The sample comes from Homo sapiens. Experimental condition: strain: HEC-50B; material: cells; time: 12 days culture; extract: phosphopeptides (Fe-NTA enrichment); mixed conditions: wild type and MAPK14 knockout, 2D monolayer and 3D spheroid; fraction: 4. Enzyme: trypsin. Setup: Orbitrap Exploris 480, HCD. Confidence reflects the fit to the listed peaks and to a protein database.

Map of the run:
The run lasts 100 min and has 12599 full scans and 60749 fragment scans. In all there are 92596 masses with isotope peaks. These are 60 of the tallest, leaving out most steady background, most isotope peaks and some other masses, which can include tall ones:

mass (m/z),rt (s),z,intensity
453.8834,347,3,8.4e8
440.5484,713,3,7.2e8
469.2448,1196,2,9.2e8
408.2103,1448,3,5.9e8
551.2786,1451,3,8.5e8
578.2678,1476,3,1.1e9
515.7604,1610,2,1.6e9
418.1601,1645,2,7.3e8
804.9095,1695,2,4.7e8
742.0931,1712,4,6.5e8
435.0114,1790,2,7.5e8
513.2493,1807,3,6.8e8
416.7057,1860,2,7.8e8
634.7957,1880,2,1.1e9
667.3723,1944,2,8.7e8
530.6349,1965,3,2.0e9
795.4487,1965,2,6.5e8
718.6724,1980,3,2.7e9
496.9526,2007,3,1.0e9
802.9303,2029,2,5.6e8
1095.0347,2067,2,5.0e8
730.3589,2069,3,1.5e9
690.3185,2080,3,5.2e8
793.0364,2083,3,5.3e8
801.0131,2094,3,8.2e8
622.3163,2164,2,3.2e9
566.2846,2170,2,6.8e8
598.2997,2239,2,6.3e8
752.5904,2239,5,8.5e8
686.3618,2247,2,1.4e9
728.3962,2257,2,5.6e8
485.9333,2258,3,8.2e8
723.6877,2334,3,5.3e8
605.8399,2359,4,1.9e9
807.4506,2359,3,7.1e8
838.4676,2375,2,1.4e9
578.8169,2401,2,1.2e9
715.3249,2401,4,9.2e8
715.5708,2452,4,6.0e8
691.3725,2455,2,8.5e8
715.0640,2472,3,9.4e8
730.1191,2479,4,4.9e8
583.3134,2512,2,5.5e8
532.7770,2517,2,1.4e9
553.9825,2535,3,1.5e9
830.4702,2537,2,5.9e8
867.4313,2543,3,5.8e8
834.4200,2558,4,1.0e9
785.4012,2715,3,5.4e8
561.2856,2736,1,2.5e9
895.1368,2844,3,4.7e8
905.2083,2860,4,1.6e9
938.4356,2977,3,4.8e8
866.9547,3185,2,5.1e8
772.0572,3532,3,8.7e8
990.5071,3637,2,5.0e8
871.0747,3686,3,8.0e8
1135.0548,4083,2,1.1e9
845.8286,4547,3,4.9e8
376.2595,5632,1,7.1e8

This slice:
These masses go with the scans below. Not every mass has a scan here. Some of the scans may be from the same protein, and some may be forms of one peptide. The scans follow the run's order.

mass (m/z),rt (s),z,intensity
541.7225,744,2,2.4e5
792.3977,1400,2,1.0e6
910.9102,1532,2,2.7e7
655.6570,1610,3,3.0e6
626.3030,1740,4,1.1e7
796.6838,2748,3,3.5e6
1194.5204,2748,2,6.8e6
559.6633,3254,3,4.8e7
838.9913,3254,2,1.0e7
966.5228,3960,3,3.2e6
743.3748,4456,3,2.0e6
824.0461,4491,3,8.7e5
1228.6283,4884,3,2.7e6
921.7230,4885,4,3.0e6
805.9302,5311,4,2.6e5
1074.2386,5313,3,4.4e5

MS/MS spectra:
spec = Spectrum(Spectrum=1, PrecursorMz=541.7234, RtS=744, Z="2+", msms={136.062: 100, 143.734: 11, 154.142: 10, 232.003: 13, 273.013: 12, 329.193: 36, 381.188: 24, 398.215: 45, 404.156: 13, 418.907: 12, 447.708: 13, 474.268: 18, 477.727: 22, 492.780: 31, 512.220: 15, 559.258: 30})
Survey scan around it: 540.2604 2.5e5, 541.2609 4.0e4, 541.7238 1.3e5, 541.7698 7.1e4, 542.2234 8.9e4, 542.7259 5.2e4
Peptide call: not identified

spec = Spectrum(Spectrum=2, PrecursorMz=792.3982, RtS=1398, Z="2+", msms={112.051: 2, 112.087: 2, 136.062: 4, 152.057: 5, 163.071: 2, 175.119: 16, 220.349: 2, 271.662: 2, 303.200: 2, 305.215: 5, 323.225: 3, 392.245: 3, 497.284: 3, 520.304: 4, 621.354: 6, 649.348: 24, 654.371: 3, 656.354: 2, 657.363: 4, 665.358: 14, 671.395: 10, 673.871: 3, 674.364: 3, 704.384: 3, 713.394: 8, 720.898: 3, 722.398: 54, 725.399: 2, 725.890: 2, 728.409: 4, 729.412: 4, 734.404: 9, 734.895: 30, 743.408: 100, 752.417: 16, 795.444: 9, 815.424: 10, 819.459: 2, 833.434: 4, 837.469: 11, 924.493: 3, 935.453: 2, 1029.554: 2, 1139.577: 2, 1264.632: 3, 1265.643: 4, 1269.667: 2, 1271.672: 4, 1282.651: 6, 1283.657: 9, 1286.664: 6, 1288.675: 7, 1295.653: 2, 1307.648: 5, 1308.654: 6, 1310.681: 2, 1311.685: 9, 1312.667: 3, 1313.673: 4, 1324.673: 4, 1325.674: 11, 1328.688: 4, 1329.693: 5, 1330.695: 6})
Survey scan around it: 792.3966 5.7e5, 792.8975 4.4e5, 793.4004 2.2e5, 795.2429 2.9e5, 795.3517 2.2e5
Peptide call: [TMTpro]-SQEPS[Phospho]PVGSRR [0.50] or [TMTpro]-SQEPSPVGS[Phospho]RR [0.45]
The fragments leave the site open.
What each peak is for the leading candidate:
| m/z | ion |
|---|---|
| 175.119 | y1 |
| 671.395 | y6 |
| 935.453 | y8 |
| 392.245 | b1 |
| 520.304 | b2 |
| 649.348 | b3 |
| 654.371 | y6-NH3 |
| 837.469 | y8-H3PO4 |
| 815.424 | b5-H3PO4 |
| 1311.685 | b10-H3PO4 |
| 656.354 | b10-H3PO4++ |
| 621.354 | a3 |
| 743.408 | precursor-H3PO4++ |
| 497.284 | int(PVGSR) |
| 112.087 | immonium R-NH3 |
| 305.215 | cleaved tag |

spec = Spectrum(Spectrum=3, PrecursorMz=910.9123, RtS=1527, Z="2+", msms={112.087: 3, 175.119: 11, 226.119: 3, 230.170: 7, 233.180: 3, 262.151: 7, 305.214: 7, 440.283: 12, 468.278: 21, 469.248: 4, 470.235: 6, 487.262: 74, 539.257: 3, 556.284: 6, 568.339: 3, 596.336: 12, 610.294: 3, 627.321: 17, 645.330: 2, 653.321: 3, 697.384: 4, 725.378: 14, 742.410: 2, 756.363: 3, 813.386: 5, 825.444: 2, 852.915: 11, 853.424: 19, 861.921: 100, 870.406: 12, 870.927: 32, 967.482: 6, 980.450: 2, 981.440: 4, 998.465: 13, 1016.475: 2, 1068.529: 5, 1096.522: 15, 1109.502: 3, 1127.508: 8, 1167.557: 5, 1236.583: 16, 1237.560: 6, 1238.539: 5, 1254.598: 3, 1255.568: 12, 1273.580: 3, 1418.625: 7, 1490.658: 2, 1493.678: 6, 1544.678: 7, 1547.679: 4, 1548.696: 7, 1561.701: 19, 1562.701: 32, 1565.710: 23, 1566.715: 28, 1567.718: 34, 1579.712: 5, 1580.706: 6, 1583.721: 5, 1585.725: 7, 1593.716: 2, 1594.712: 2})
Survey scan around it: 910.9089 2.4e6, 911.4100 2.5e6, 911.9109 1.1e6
Peptide call: [TMTpro]-YQEQGGEAS[Phospho]PQSR [0.99]
What each peak is:
| m/z | ion |
|---|---|
| 175.119 | y1 |
| 262.151 | y2 |
| 487.262 | y4 |
| 468.278 | b1 |
| 596.336 | b2 |
| 725.378 | b3 |
| 967.482 | b6 |
| 1096.522 | b7 |
| 1167.557 | b8 |
| 469.248 | y4-H2O |
| 470.235 | y4-NH3 |
| 556.284 | y5-H3PO4 |
| 627.321 | y6-H3PO4 |
| 756.363 | y7-H3PO4 |
| 813.386 | y8-H3PO4 |
| 870.406 | y9-H3PO4 |
| 998.465 | y10-H3PO4 |
| 1127.508 | y11-H3PO4 |
| 1255.568 | y12-H3PO4 |
| 1236.583 | b9-H3PO4 |
| 440.283 | a1 |
| 568.339 | a2 |
| 697.384 | a3 |
| 1068.529 | a7 |
| 861.921 | precursor-H3PO4++ |
| 226.119 | int(PQ) |
| 112.087 | immonium R-NH3 |
| 305.214 | cleaved tag |

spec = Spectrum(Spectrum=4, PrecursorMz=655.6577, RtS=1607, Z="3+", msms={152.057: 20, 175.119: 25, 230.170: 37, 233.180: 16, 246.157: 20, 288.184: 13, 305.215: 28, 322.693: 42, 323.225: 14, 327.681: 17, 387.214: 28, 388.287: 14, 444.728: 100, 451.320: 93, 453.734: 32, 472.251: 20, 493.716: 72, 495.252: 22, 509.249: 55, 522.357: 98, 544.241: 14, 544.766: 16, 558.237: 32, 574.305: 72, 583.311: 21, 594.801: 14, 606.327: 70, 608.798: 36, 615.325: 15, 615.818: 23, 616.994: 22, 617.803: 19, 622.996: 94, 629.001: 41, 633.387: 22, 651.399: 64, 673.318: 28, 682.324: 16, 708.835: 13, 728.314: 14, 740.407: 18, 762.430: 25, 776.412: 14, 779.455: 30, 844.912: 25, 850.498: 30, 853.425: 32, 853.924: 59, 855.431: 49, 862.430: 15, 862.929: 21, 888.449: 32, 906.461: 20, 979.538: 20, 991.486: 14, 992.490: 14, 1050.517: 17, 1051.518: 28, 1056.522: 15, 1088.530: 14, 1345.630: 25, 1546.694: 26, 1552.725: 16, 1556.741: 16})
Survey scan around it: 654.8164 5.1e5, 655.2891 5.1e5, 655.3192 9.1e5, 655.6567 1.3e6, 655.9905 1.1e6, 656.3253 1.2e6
Peptide call: [TMTpro]-RNS[Phospho]EDEAQEAK[TMTpro] [0.99]
What each peak is:
| m/z | ion |
|---|---|
| 451.320 | y1 |
| 522.357 | y2 |
| 651.399 | y3 |
| 779.455 | y4 |
| 850.498 | y5 |
| 979.538 | y6 |
| 288.184 | b2++ |
| 493.716 | b5++ |
| 558.237 | b6++ |
| 633.387 | y3-H2O |
| 762.430 | y4-NH3 |
| 322.693 | b3-H3PO4++ |
| 387.214 | b4-H3PO4++ |
| 888.449 | b5-H3PO4 |
| 444.728 | b5-H3PO4++ |
| 509.249 | b6-H3PO4++ |
| 1088.530 | b7-H3PO4 |
| 544.766 | b7-H3PO4++ |
| 608.798 | b8-H3PO4++ |
| 1345.630 | b9-H3PO4 |
| 673.318 | b9-H3PO4++ |
| 708.835 | b10-H3PO4++ |
| 622.996 | precursor-H3PO4+++ |
| 305.215 | cleaved tag |

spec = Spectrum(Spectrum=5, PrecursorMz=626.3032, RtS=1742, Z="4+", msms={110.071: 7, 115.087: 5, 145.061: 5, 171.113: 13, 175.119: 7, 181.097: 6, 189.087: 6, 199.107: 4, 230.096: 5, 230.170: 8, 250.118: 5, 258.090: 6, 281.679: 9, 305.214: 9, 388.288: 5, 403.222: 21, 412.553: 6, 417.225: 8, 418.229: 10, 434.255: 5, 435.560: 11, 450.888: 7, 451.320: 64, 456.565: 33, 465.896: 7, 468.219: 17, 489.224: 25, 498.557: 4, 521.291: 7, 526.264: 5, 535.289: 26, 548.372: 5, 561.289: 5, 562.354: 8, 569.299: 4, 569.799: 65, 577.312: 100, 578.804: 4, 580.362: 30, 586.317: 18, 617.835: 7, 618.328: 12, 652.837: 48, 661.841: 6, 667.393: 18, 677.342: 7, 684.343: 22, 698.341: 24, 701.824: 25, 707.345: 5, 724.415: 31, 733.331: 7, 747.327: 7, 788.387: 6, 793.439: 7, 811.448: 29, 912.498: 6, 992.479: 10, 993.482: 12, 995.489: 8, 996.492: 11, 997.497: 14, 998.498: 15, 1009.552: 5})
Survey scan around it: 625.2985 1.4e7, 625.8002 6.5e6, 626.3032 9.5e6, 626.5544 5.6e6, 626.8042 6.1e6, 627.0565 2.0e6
Peptide call: [TMTpro]-EQDRVHS[Phospho]PC[Carbamidomethyl]PTSGSEK[TMTpro] [0.99]
What each peak is:
| m/z | ion |
|---|---|
| 451.320 | y1 |
| 580.362 | y2 |
| 667.393 | y3 |
| 724.415 | y4 |
| 811.448 | y5 |
| 912.498 | y6 |
| 1009.552 | y7 |
| 434.255 | b1 |
| 677.342 | b3 |
| 417.225 | b4++ |
| 535.289 | b6++ |
| 747.327 | b9++ |
| 498.557 | b9+++ |
| 562.354 | y2-H2O |
| 281.679 | y2-H2O++ |
| 793.439 | y5-H2O |
| 569.799 | b7-H3PO4++ |
| 618.328 | b8-H3PO4++ |
| 698.341 | b9-H3PO4++ |
| 110.071 | immonium H |
| 305.214 | cleaved tag |

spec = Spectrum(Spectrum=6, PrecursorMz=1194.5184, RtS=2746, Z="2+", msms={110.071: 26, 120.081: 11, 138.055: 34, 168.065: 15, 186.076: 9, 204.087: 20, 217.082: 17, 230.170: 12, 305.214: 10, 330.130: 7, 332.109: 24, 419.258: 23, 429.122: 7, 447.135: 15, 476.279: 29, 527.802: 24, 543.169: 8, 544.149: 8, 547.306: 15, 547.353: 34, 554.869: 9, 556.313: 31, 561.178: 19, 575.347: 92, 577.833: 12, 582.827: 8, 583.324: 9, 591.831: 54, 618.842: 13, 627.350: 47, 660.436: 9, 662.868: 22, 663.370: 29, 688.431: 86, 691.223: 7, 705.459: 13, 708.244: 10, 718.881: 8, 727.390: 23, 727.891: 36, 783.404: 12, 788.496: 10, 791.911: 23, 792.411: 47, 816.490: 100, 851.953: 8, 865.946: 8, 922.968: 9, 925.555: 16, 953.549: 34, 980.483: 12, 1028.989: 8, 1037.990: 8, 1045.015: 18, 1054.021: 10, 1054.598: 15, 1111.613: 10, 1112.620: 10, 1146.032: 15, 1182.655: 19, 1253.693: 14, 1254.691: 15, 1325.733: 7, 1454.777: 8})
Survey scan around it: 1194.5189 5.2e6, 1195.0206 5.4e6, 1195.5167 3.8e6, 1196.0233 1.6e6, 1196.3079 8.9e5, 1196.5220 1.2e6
Peptide call: [TMTpro]-NGVIQHTGAAAEEFNDDT[Phospho]D [0.99]
What each peak is:
| m/z | ion |
|---|---|
| 419.258 | b1 |
| 476.279 | b2 |
| 575.347 | b3 |
| 688.431 | b4 |
| 816.490 | b5 |
| 953.549 | b6 |
| 1054.598 | b7 |
| 1111.613 | b8 |
| 1182.655 | b9 |
| 591.831 | b9++ |
| 1253.693 | b10 |
| 627.350 | b10++ |
| 662.868 | b11++ |
| 727.390 | b12++ |
| 791.911 | b13++ |
| 217.082 | y2-H3PO4 |
| 332.109 | y3-H3PO4 |
| 447.135 | y4-H3PO4 |
| 561.178 | y5-H3PO4 |
| 708.244 | y6-H3PO4 |
| 582.827 | b9-H2O++ |
| 618.842 | b10-NH3++ |
| 718.881 | b12-NH3++ |
| 783.404 | b13-NH3++ |
| 1028.989 | b17-NH3++ |
| 547.353 | a3 |
| 660.436 | a4 |
| 788.496 | a5 |
| 925.555 | a6 |
| 330.130 | int(AEE) |
| 110.071 | immonium H |
| 120.081 | immonium F |
| 305.214 | cleaved tag |
| 583.324 | b9-H2O++ iso1 |
| 663.370 | b11++ iso1 |
| 727.891 | b12++ iso1 |
| 1112.620 | b8 iso1 |
| 1254.691 | b10 iso1 |

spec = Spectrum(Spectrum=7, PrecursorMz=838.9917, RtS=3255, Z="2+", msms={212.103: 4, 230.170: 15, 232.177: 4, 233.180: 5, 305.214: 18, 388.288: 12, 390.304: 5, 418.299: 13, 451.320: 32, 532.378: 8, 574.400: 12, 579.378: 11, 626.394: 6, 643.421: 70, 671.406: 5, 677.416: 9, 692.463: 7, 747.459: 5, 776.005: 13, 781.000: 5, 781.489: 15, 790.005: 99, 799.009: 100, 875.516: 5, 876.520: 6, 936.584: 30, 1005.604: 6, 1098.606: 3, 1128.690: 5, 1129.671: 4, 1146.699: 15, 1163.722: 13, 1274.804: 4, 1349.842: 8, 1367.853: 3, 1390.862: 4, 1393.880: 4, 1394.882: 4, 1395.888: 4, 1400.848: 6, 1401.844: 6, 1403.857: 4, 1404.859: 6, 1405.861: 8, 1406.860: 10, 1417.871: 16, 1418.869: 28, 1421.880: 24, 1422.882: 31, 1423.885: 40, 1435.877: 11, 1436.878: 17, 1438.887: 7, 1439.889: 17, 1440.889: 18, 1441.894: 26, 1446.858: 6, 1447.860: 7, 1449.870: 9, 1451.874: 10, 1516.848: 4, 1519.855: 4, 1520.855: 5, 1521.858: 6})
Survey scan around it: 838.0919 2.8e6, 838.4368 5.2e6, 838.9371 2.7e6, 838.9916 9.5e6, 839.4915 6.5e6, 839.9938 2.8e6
Peptide call: [TMTpro]-LRS[Phospho]PFLQK[TMTpro] [0.99]
What each peak is:
| m/z | ion |
|---|---|
| 451.320 | y1 |
| 579.378 | y2 |
| 692.463 | y3 |
| 936.584 | y5 |
| 418.299 | b1 |
| 574.400 | b2 |
| 1098.606 | b6 |
| 1005.604 | y6-H3PO4 |
| 643.421 | b3-H3PO4 |
| 1128.690 | b7-H3PO4 |
| 390.304 | a1 |
| 790.005 | precursor-H3PO4++ |
| 305.214 | cleaved tag |

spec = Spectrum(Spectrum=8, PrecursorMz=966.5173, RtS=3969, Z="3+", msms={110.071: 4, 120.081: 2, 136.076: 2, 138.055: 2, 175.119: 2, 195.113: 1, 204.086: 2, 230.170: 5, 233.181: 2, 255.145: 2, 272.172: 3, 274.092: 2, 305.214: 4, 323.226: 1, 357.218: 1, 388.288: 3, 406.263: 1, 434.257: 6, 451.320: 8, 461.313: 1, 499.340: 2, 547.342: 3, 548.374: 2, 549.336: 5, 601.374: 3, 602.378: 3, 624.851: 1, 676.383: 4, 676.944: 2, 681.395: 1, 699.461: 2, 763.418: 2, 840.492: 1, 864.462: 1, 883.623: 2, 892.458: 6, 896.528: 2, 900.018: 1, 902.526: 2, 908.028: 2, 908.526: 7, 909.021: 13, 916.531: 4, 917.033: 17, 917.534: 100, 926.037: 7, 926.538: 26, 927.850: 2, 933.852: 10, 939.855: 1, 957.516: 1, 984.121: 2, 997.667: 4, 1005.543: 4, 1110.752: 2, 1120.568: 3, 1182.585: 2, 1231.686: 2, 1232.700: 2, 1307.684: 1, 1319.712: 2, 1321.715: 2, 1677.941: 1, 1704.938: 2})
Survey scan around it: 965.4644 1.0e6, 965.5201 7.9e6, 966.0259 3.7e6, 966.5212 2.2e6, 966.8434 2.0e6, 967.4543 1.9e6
Peptide call: [TMTpro]-EIESEIDS[Phospho]EEELINK[TMTpro]K[TMTpro] [0.99]
What each peak is:
| m/z | ion |
|---|---|
| 451.320 | y1 |
| 883.623 | y2 |
| 997.667 | y3 |
| 499.340 | y3++ |
| 1110.752 | y4 |
| 676.944 | y6++ |
| 434.257 | b1 |
| 547.342 | b2 |
| 676.383 | b3 |
| 763.418 | b4 |
| 892.458 | b5 |
| 1005.543 | b6 |
| 1120.568 | b7 |
| 840.492 | y9-H3PO4++ |
| 406.263 | a1 |
| 864.462 | a5 |
| 933.852 | precursor-H3PO4+++ |
| 305.214 | cleaved tag |

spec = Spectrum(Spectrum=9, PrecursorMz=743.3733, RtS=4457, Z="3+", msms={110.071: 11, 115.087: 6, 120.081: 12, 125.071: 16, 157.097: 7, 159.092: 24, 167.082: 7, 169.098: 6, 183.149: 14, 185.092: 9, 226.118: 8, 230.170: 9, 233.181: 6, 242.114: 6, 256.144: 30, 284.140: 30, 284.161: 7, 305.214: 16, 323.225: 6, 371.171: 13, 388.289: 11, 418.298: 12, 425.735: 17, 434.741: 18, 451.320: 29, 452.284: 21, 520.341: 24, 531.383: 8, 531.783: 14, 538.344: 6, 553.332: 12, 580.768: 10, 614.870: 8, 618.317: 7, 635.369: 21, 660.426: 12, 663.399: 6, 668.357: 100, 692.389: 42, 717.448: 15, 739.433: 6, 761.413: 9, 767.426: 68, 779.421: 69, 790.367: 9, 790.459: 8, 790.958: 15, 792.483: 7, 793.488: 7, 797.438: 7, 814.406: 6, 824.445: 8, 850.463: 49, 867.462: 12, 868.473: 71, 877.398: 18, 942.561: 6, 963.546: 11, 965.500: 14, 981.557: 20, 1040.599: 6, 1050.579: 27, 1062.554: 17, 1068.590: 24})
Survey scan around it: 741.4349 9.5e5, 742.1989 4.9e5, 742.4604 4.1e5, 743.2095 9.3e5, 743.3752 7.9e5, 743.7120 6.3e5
Peptide call: [TMTpro]-FTDVTLSPWSGDS[Phospho]K[TMTpro] [0.99]
What each peak is:
| m/z | ion |
|---|---|
| 451.320 | y1 |
| 618.317 | y2 |
| 790.367 | y4 |
| 877.398 | y5 |
| 580.768 | y7++ |
| 452.284 | b1 |
| 553.332 | b2 |
| 668.357 | b3 |
| 767.426 | b4 |
| 868.473 | b5 |
| 981.557 | b6 |
| 1068.590 | b7 |
| 520.341 | y2-H3PO4 |
| 635.369 | y3-H3PO4 |
| 692.389 | y4-H3PO4 |
| 779.421 | y5-H3PO4 |
| 965.500 | y6-H3PO4 |
| 1062.554 | y7-H3PO4 |
| 531.783 | y7-H3PO4++ |
| 850.463 | b5-H2O |
| 963.546 | b6-H2O |
| 1050.579 | b7-H2O |
| 739.433 | a4 |
| 1040.599 | a7 |
| 157.097 | int(SP-CO) |
| 167.082 | int(SP-H2O) |
| 185.092 | int(SP) |
| 256.144 | int(PW-CO) |
| 284.140 | int(PW) |
| 371.171 | int(SPW) |
| 120.081 | immonium F |
| 159.092 | immonium W |
| 305.214 | cleaved tag |

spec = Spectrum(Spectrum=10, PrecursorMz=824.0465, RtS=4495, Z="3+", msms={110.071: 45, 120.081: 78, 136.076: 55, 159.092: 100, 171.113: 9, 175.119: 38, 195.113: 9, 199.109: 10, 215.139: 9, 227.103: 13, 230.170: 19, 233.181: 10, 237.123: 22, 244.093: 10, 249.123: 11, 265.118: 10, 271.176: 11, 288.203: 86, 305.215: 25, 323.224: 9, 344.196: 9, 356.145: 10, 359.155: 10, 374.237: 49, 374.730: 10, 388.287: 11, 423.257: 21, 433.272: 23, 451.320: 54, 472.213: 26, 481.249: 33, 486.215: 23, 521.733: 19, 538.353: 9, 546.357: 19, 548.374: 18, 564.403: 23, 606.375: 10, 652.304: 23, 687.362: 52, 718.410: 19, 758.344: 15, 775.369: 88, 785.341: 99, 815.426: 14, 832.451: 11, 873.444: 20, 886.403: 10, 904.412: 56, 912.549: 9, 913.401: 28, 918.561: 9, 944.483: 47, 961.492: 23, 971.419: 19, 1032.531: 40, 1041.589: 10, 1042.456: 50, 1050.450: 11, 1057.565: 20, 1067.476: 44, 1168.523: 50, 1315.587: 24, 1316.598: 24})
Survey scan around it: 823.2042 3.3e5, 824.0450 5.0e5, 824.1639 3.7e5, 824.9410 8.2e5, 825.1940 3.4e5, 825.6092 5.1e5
Peptide call: [TMTpro]-S[Phospho]PTDWALFTYEGNSNDIR [0.99]
What each peak is:
| m/z | ion |
|---|---|
| 175.119 | y1 |
| 288.203 | y2 |
| 775.369 | y7 |
| 904.412 | y8 |
| 1067.476 | y9 |
| 1168.523 | y10 |
| 1315.587 | y11 |
| 472.213 | b1 |
| 785.341 | b4 |
| 971.419 | b5 |
| 1042.456 | b6 |
| 271.176 | y2-NH3 |
| 758.344 | y7-NH3 |
| 886.403 | y8-H2O |
| 1050.450 | y9-NH3 |
| 652.304 | b3-H2O |
| 687.362 | b4-H3PO4 |
| 873.444 | b5-H3PO4 |
| 944.483 | b6-H3PO4 |
| 1057.565 | b7-H3PO4 |
| 171.113 | int(PT-CO) |
| 199.109 | int(PT) |
| 237.123 | int(TY-CO) |
| 249.123 | int(FT) |
| 265.118 | int(TY) |
| 120.081 | immonium F |
| 136.076 | immonium Y |
| 159.092 | immonium W |
| 305.215 | cleaved tag |
| 1316.598 | y11 iso1 |
Looks chimeric with: [TMTpro]-QLGDNEAITQEIVGC[Carbamidomethyl]AHLENYALK[TMTpro] (4+, m/z 824.44): y1 451.320, b2 546.357, y2 564.403, b4 718.410, b5 832.451, y5 912.549, b6 961.492, b7 1032.531, y6 1041.589

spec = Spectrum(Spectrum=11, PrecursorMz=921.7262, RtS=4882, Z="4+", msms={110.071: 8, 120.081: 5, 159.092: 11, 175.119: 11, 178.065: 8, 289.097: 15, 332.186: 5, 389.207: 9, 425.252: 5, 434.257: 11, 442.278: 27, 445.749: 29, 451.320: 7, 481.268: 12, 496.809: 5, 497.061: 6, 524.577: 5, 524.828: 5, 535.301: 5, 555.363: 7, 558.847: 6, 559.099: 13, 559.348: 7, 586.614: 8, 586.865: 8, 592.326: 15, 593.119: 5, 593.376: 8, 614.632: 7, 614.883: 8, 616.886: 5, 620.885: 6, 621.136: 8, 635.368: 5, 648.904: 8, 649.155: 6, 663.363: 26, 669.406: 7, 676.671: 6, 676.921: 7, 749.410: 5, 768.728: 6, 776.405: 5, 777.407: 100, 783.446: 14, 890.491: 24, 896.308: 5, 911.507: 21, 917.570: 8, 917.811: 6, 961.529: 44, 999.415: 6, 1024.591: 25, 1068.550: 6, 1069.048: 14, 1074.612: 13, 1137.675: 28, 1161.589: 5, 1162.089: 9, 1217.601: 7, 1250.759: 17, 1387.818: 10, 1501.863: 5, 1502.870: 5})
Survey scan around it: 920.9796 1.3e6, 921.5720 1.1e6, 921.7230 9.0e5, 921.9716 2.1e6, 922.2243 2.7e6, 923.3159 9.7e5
Peptide call: [TMTpro]-ETGANLAIC[Carbamidomethyl]QWGFDDEANHLLLQNNLPAVR [0.90]
What each peak is:
| m/z | ion |
|---|---|
| 175.119 | y1 |
| 442.278 | y4 |
| 555.363 | y5 |
| 669.406 | y6 |
| 783.446 | y7 |
| 911.507 | y8 |
| 1024.591 | y9 |
| 1137.675 | y10 |
| 1250.759 | y11 |
| 1387.818 | y12 |
| 1501.863 | y13 |
| 1068.550 | y19++ |
| 1161.589 | y20++ |
| 434.257 | b1 |
| 535.301 | b2 |
| 592.326 | b3 |
| 663.363 | b4 |
| 777.407 | b5 |
| 890.491 | b6 |
| 961.529 | b7 |
| 1074.612 | b8 |
| 425.252 | y4-NH3 |
| 635.368 | a4 |
| 749.410 | a5 |
| 289.097 | int(C[Carbamidomethyl]Q) |
| 110.071 | immonium H |
| 120.081 | immonium F |
| 159.092 | immonium W |
| 1069.048 | y19++ iso1 |
| 1162.089 | y20++ iso1 |
| 1502.870 | y13 iso1 |

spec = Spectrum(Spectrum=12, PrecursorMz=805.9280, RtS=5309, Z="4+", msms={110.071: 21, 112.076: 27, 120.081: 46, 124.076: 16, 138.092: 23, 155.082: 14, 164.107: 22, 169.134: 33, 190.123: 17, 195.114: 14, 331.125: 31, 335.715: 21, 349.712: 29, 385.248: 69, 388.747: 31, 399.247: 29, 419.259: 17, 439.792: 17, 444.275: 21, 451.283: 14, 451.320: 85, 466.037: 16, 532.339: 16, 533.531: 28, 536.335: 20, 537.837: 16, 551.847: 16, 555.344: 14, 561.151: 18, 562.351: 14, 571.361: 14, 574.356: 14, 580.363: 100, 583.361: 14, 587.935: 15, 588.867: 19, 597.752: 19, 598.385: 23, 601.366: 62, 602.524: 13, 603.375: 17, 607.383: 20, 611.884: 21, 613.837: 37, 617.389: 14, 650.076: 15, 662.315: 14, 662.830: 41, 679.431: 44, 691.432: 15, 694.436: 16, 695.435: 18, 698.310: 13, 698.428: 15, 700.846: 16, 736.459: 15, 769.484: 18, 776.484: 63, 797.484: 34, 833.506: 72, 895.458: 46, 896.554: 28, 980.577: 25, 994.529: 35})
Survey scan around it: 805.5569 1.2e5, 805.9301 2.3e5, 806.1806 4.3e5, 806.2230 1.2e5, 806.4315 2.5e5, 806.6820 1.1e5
Peptide call: [TMTpro]-NLS[Phospho]PVVSNELLEQAFSQFGPVEK[TMTpro] [0.99]
What each peak is:
| m/z | ion |
|---|---|
| 451.320 | y1 |
| 580.363 | y2 |
| 679.431 | y3 |
| 776.484 | y4 |
| 388.747 | y4++ |
| 833.506 | y5 |
| 980.577 | y6 |
| 419.259 | b1 |
| 532.339 | b2 |
| 895.458 | b5 |
| 994.529 | b6 |
| 562.351 | y2-H2O |
| 601.366 | b3-H3PO4 |
| 797.484 | b5-H3PO4 |
| 896.554 | b6-H3PO4 |
| 155.082 | int(GP) |
| 331.125 | int(SNE) |
| 120.081 | immonium F |

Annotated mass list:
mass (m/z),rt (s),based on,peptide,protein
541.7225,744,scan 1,no label,-
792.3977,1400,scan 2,[TMTpro]-SQEPS[Phospho]PVGSRR (site uncertain),GRAMD1A
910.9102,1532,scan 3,[TMTpro]-YQEQGGEAS[Phospho]PQSR,a variant or close relative of DBNL
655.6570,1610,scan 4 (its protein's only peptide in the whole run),[TMTpro]-RNS[Phospho]EDEAQEAK[TMTpro],NBAS (rests on one peptide)
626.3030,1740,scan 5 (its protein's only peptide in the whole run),[TMTpro]-EQDRVHS[Phospho]PC[Carbamidomethyl]PTSGSEK[TMTpro],RNPC3 (rests on one peptide)
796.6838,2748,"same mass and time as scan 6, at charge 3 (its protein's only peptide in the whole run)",[TMTpro]-NGVIQHTGAAAEEFNDDT[Phospho]D,RNF139 (rests on one peptide)
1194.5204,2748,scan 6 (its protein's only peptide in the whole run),[TMTpro]-NGVIQHTGAAAEEFNDDT[Phospho]D,RNF139 (rests on one peptide)
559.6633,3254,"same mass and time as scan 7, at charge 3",[TMTpro]-LRS[Phospho]PFLQK[TMTpro],DBNL
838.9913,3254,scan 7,[TMTpro]-LRS[Phospho]PFLQK[TMTpro],DBNL
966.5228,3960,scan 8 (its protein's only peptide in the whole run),[TMTpro]-EIESEIDS[Phospho]EEELINK[TMTpro]K[TMTpro],MCM6 (rests on one peptide)
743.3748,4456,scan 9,[TMTpro]-FTDVTLSPWSGDS[Phospho]K[TMTpro],GRAMD1A
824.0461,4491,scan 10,[TMTpro]-S[Phospho]PTDWALFTYEGNSNDIR,DBNL
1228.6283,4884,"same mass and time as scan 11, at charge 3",[TMTpro]-ETGANLAIC[Carbamidomethyl]QWGFDDEANHLLLQNNLPAVR,CCT5
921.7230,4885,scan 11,[TMTpro]-ETGANLAIC[Carbamidomethyl]QWGFDDEANHLLLQNNLPAVR,CCT5
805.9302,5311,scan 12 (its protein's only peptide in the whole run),[TMTpro]-NLS[Phospho]PVVSNELLEQAFSQFGPVEK[TMTpro],PSPC1 (rests on one peptide)
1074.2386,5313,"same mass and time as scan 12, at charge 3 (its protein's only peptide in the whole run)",[TMTpro]-NLS[Phospho]PVVSNELLEQAFSQFGPVEK[TMTpro],PSPC1 (rests on one peptide)

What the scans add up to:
- Scans 2 and 9: 2 peptides of Protein Aster-A (GRAMD1A, Q96CP6). These scans cover residues 263-273 and 403-416 of its 724 residues.
- Scans 3, 7 and 10: 3 peptides of Drebrin-like protein (DBNL, Q9UJU6) or of its close relatives.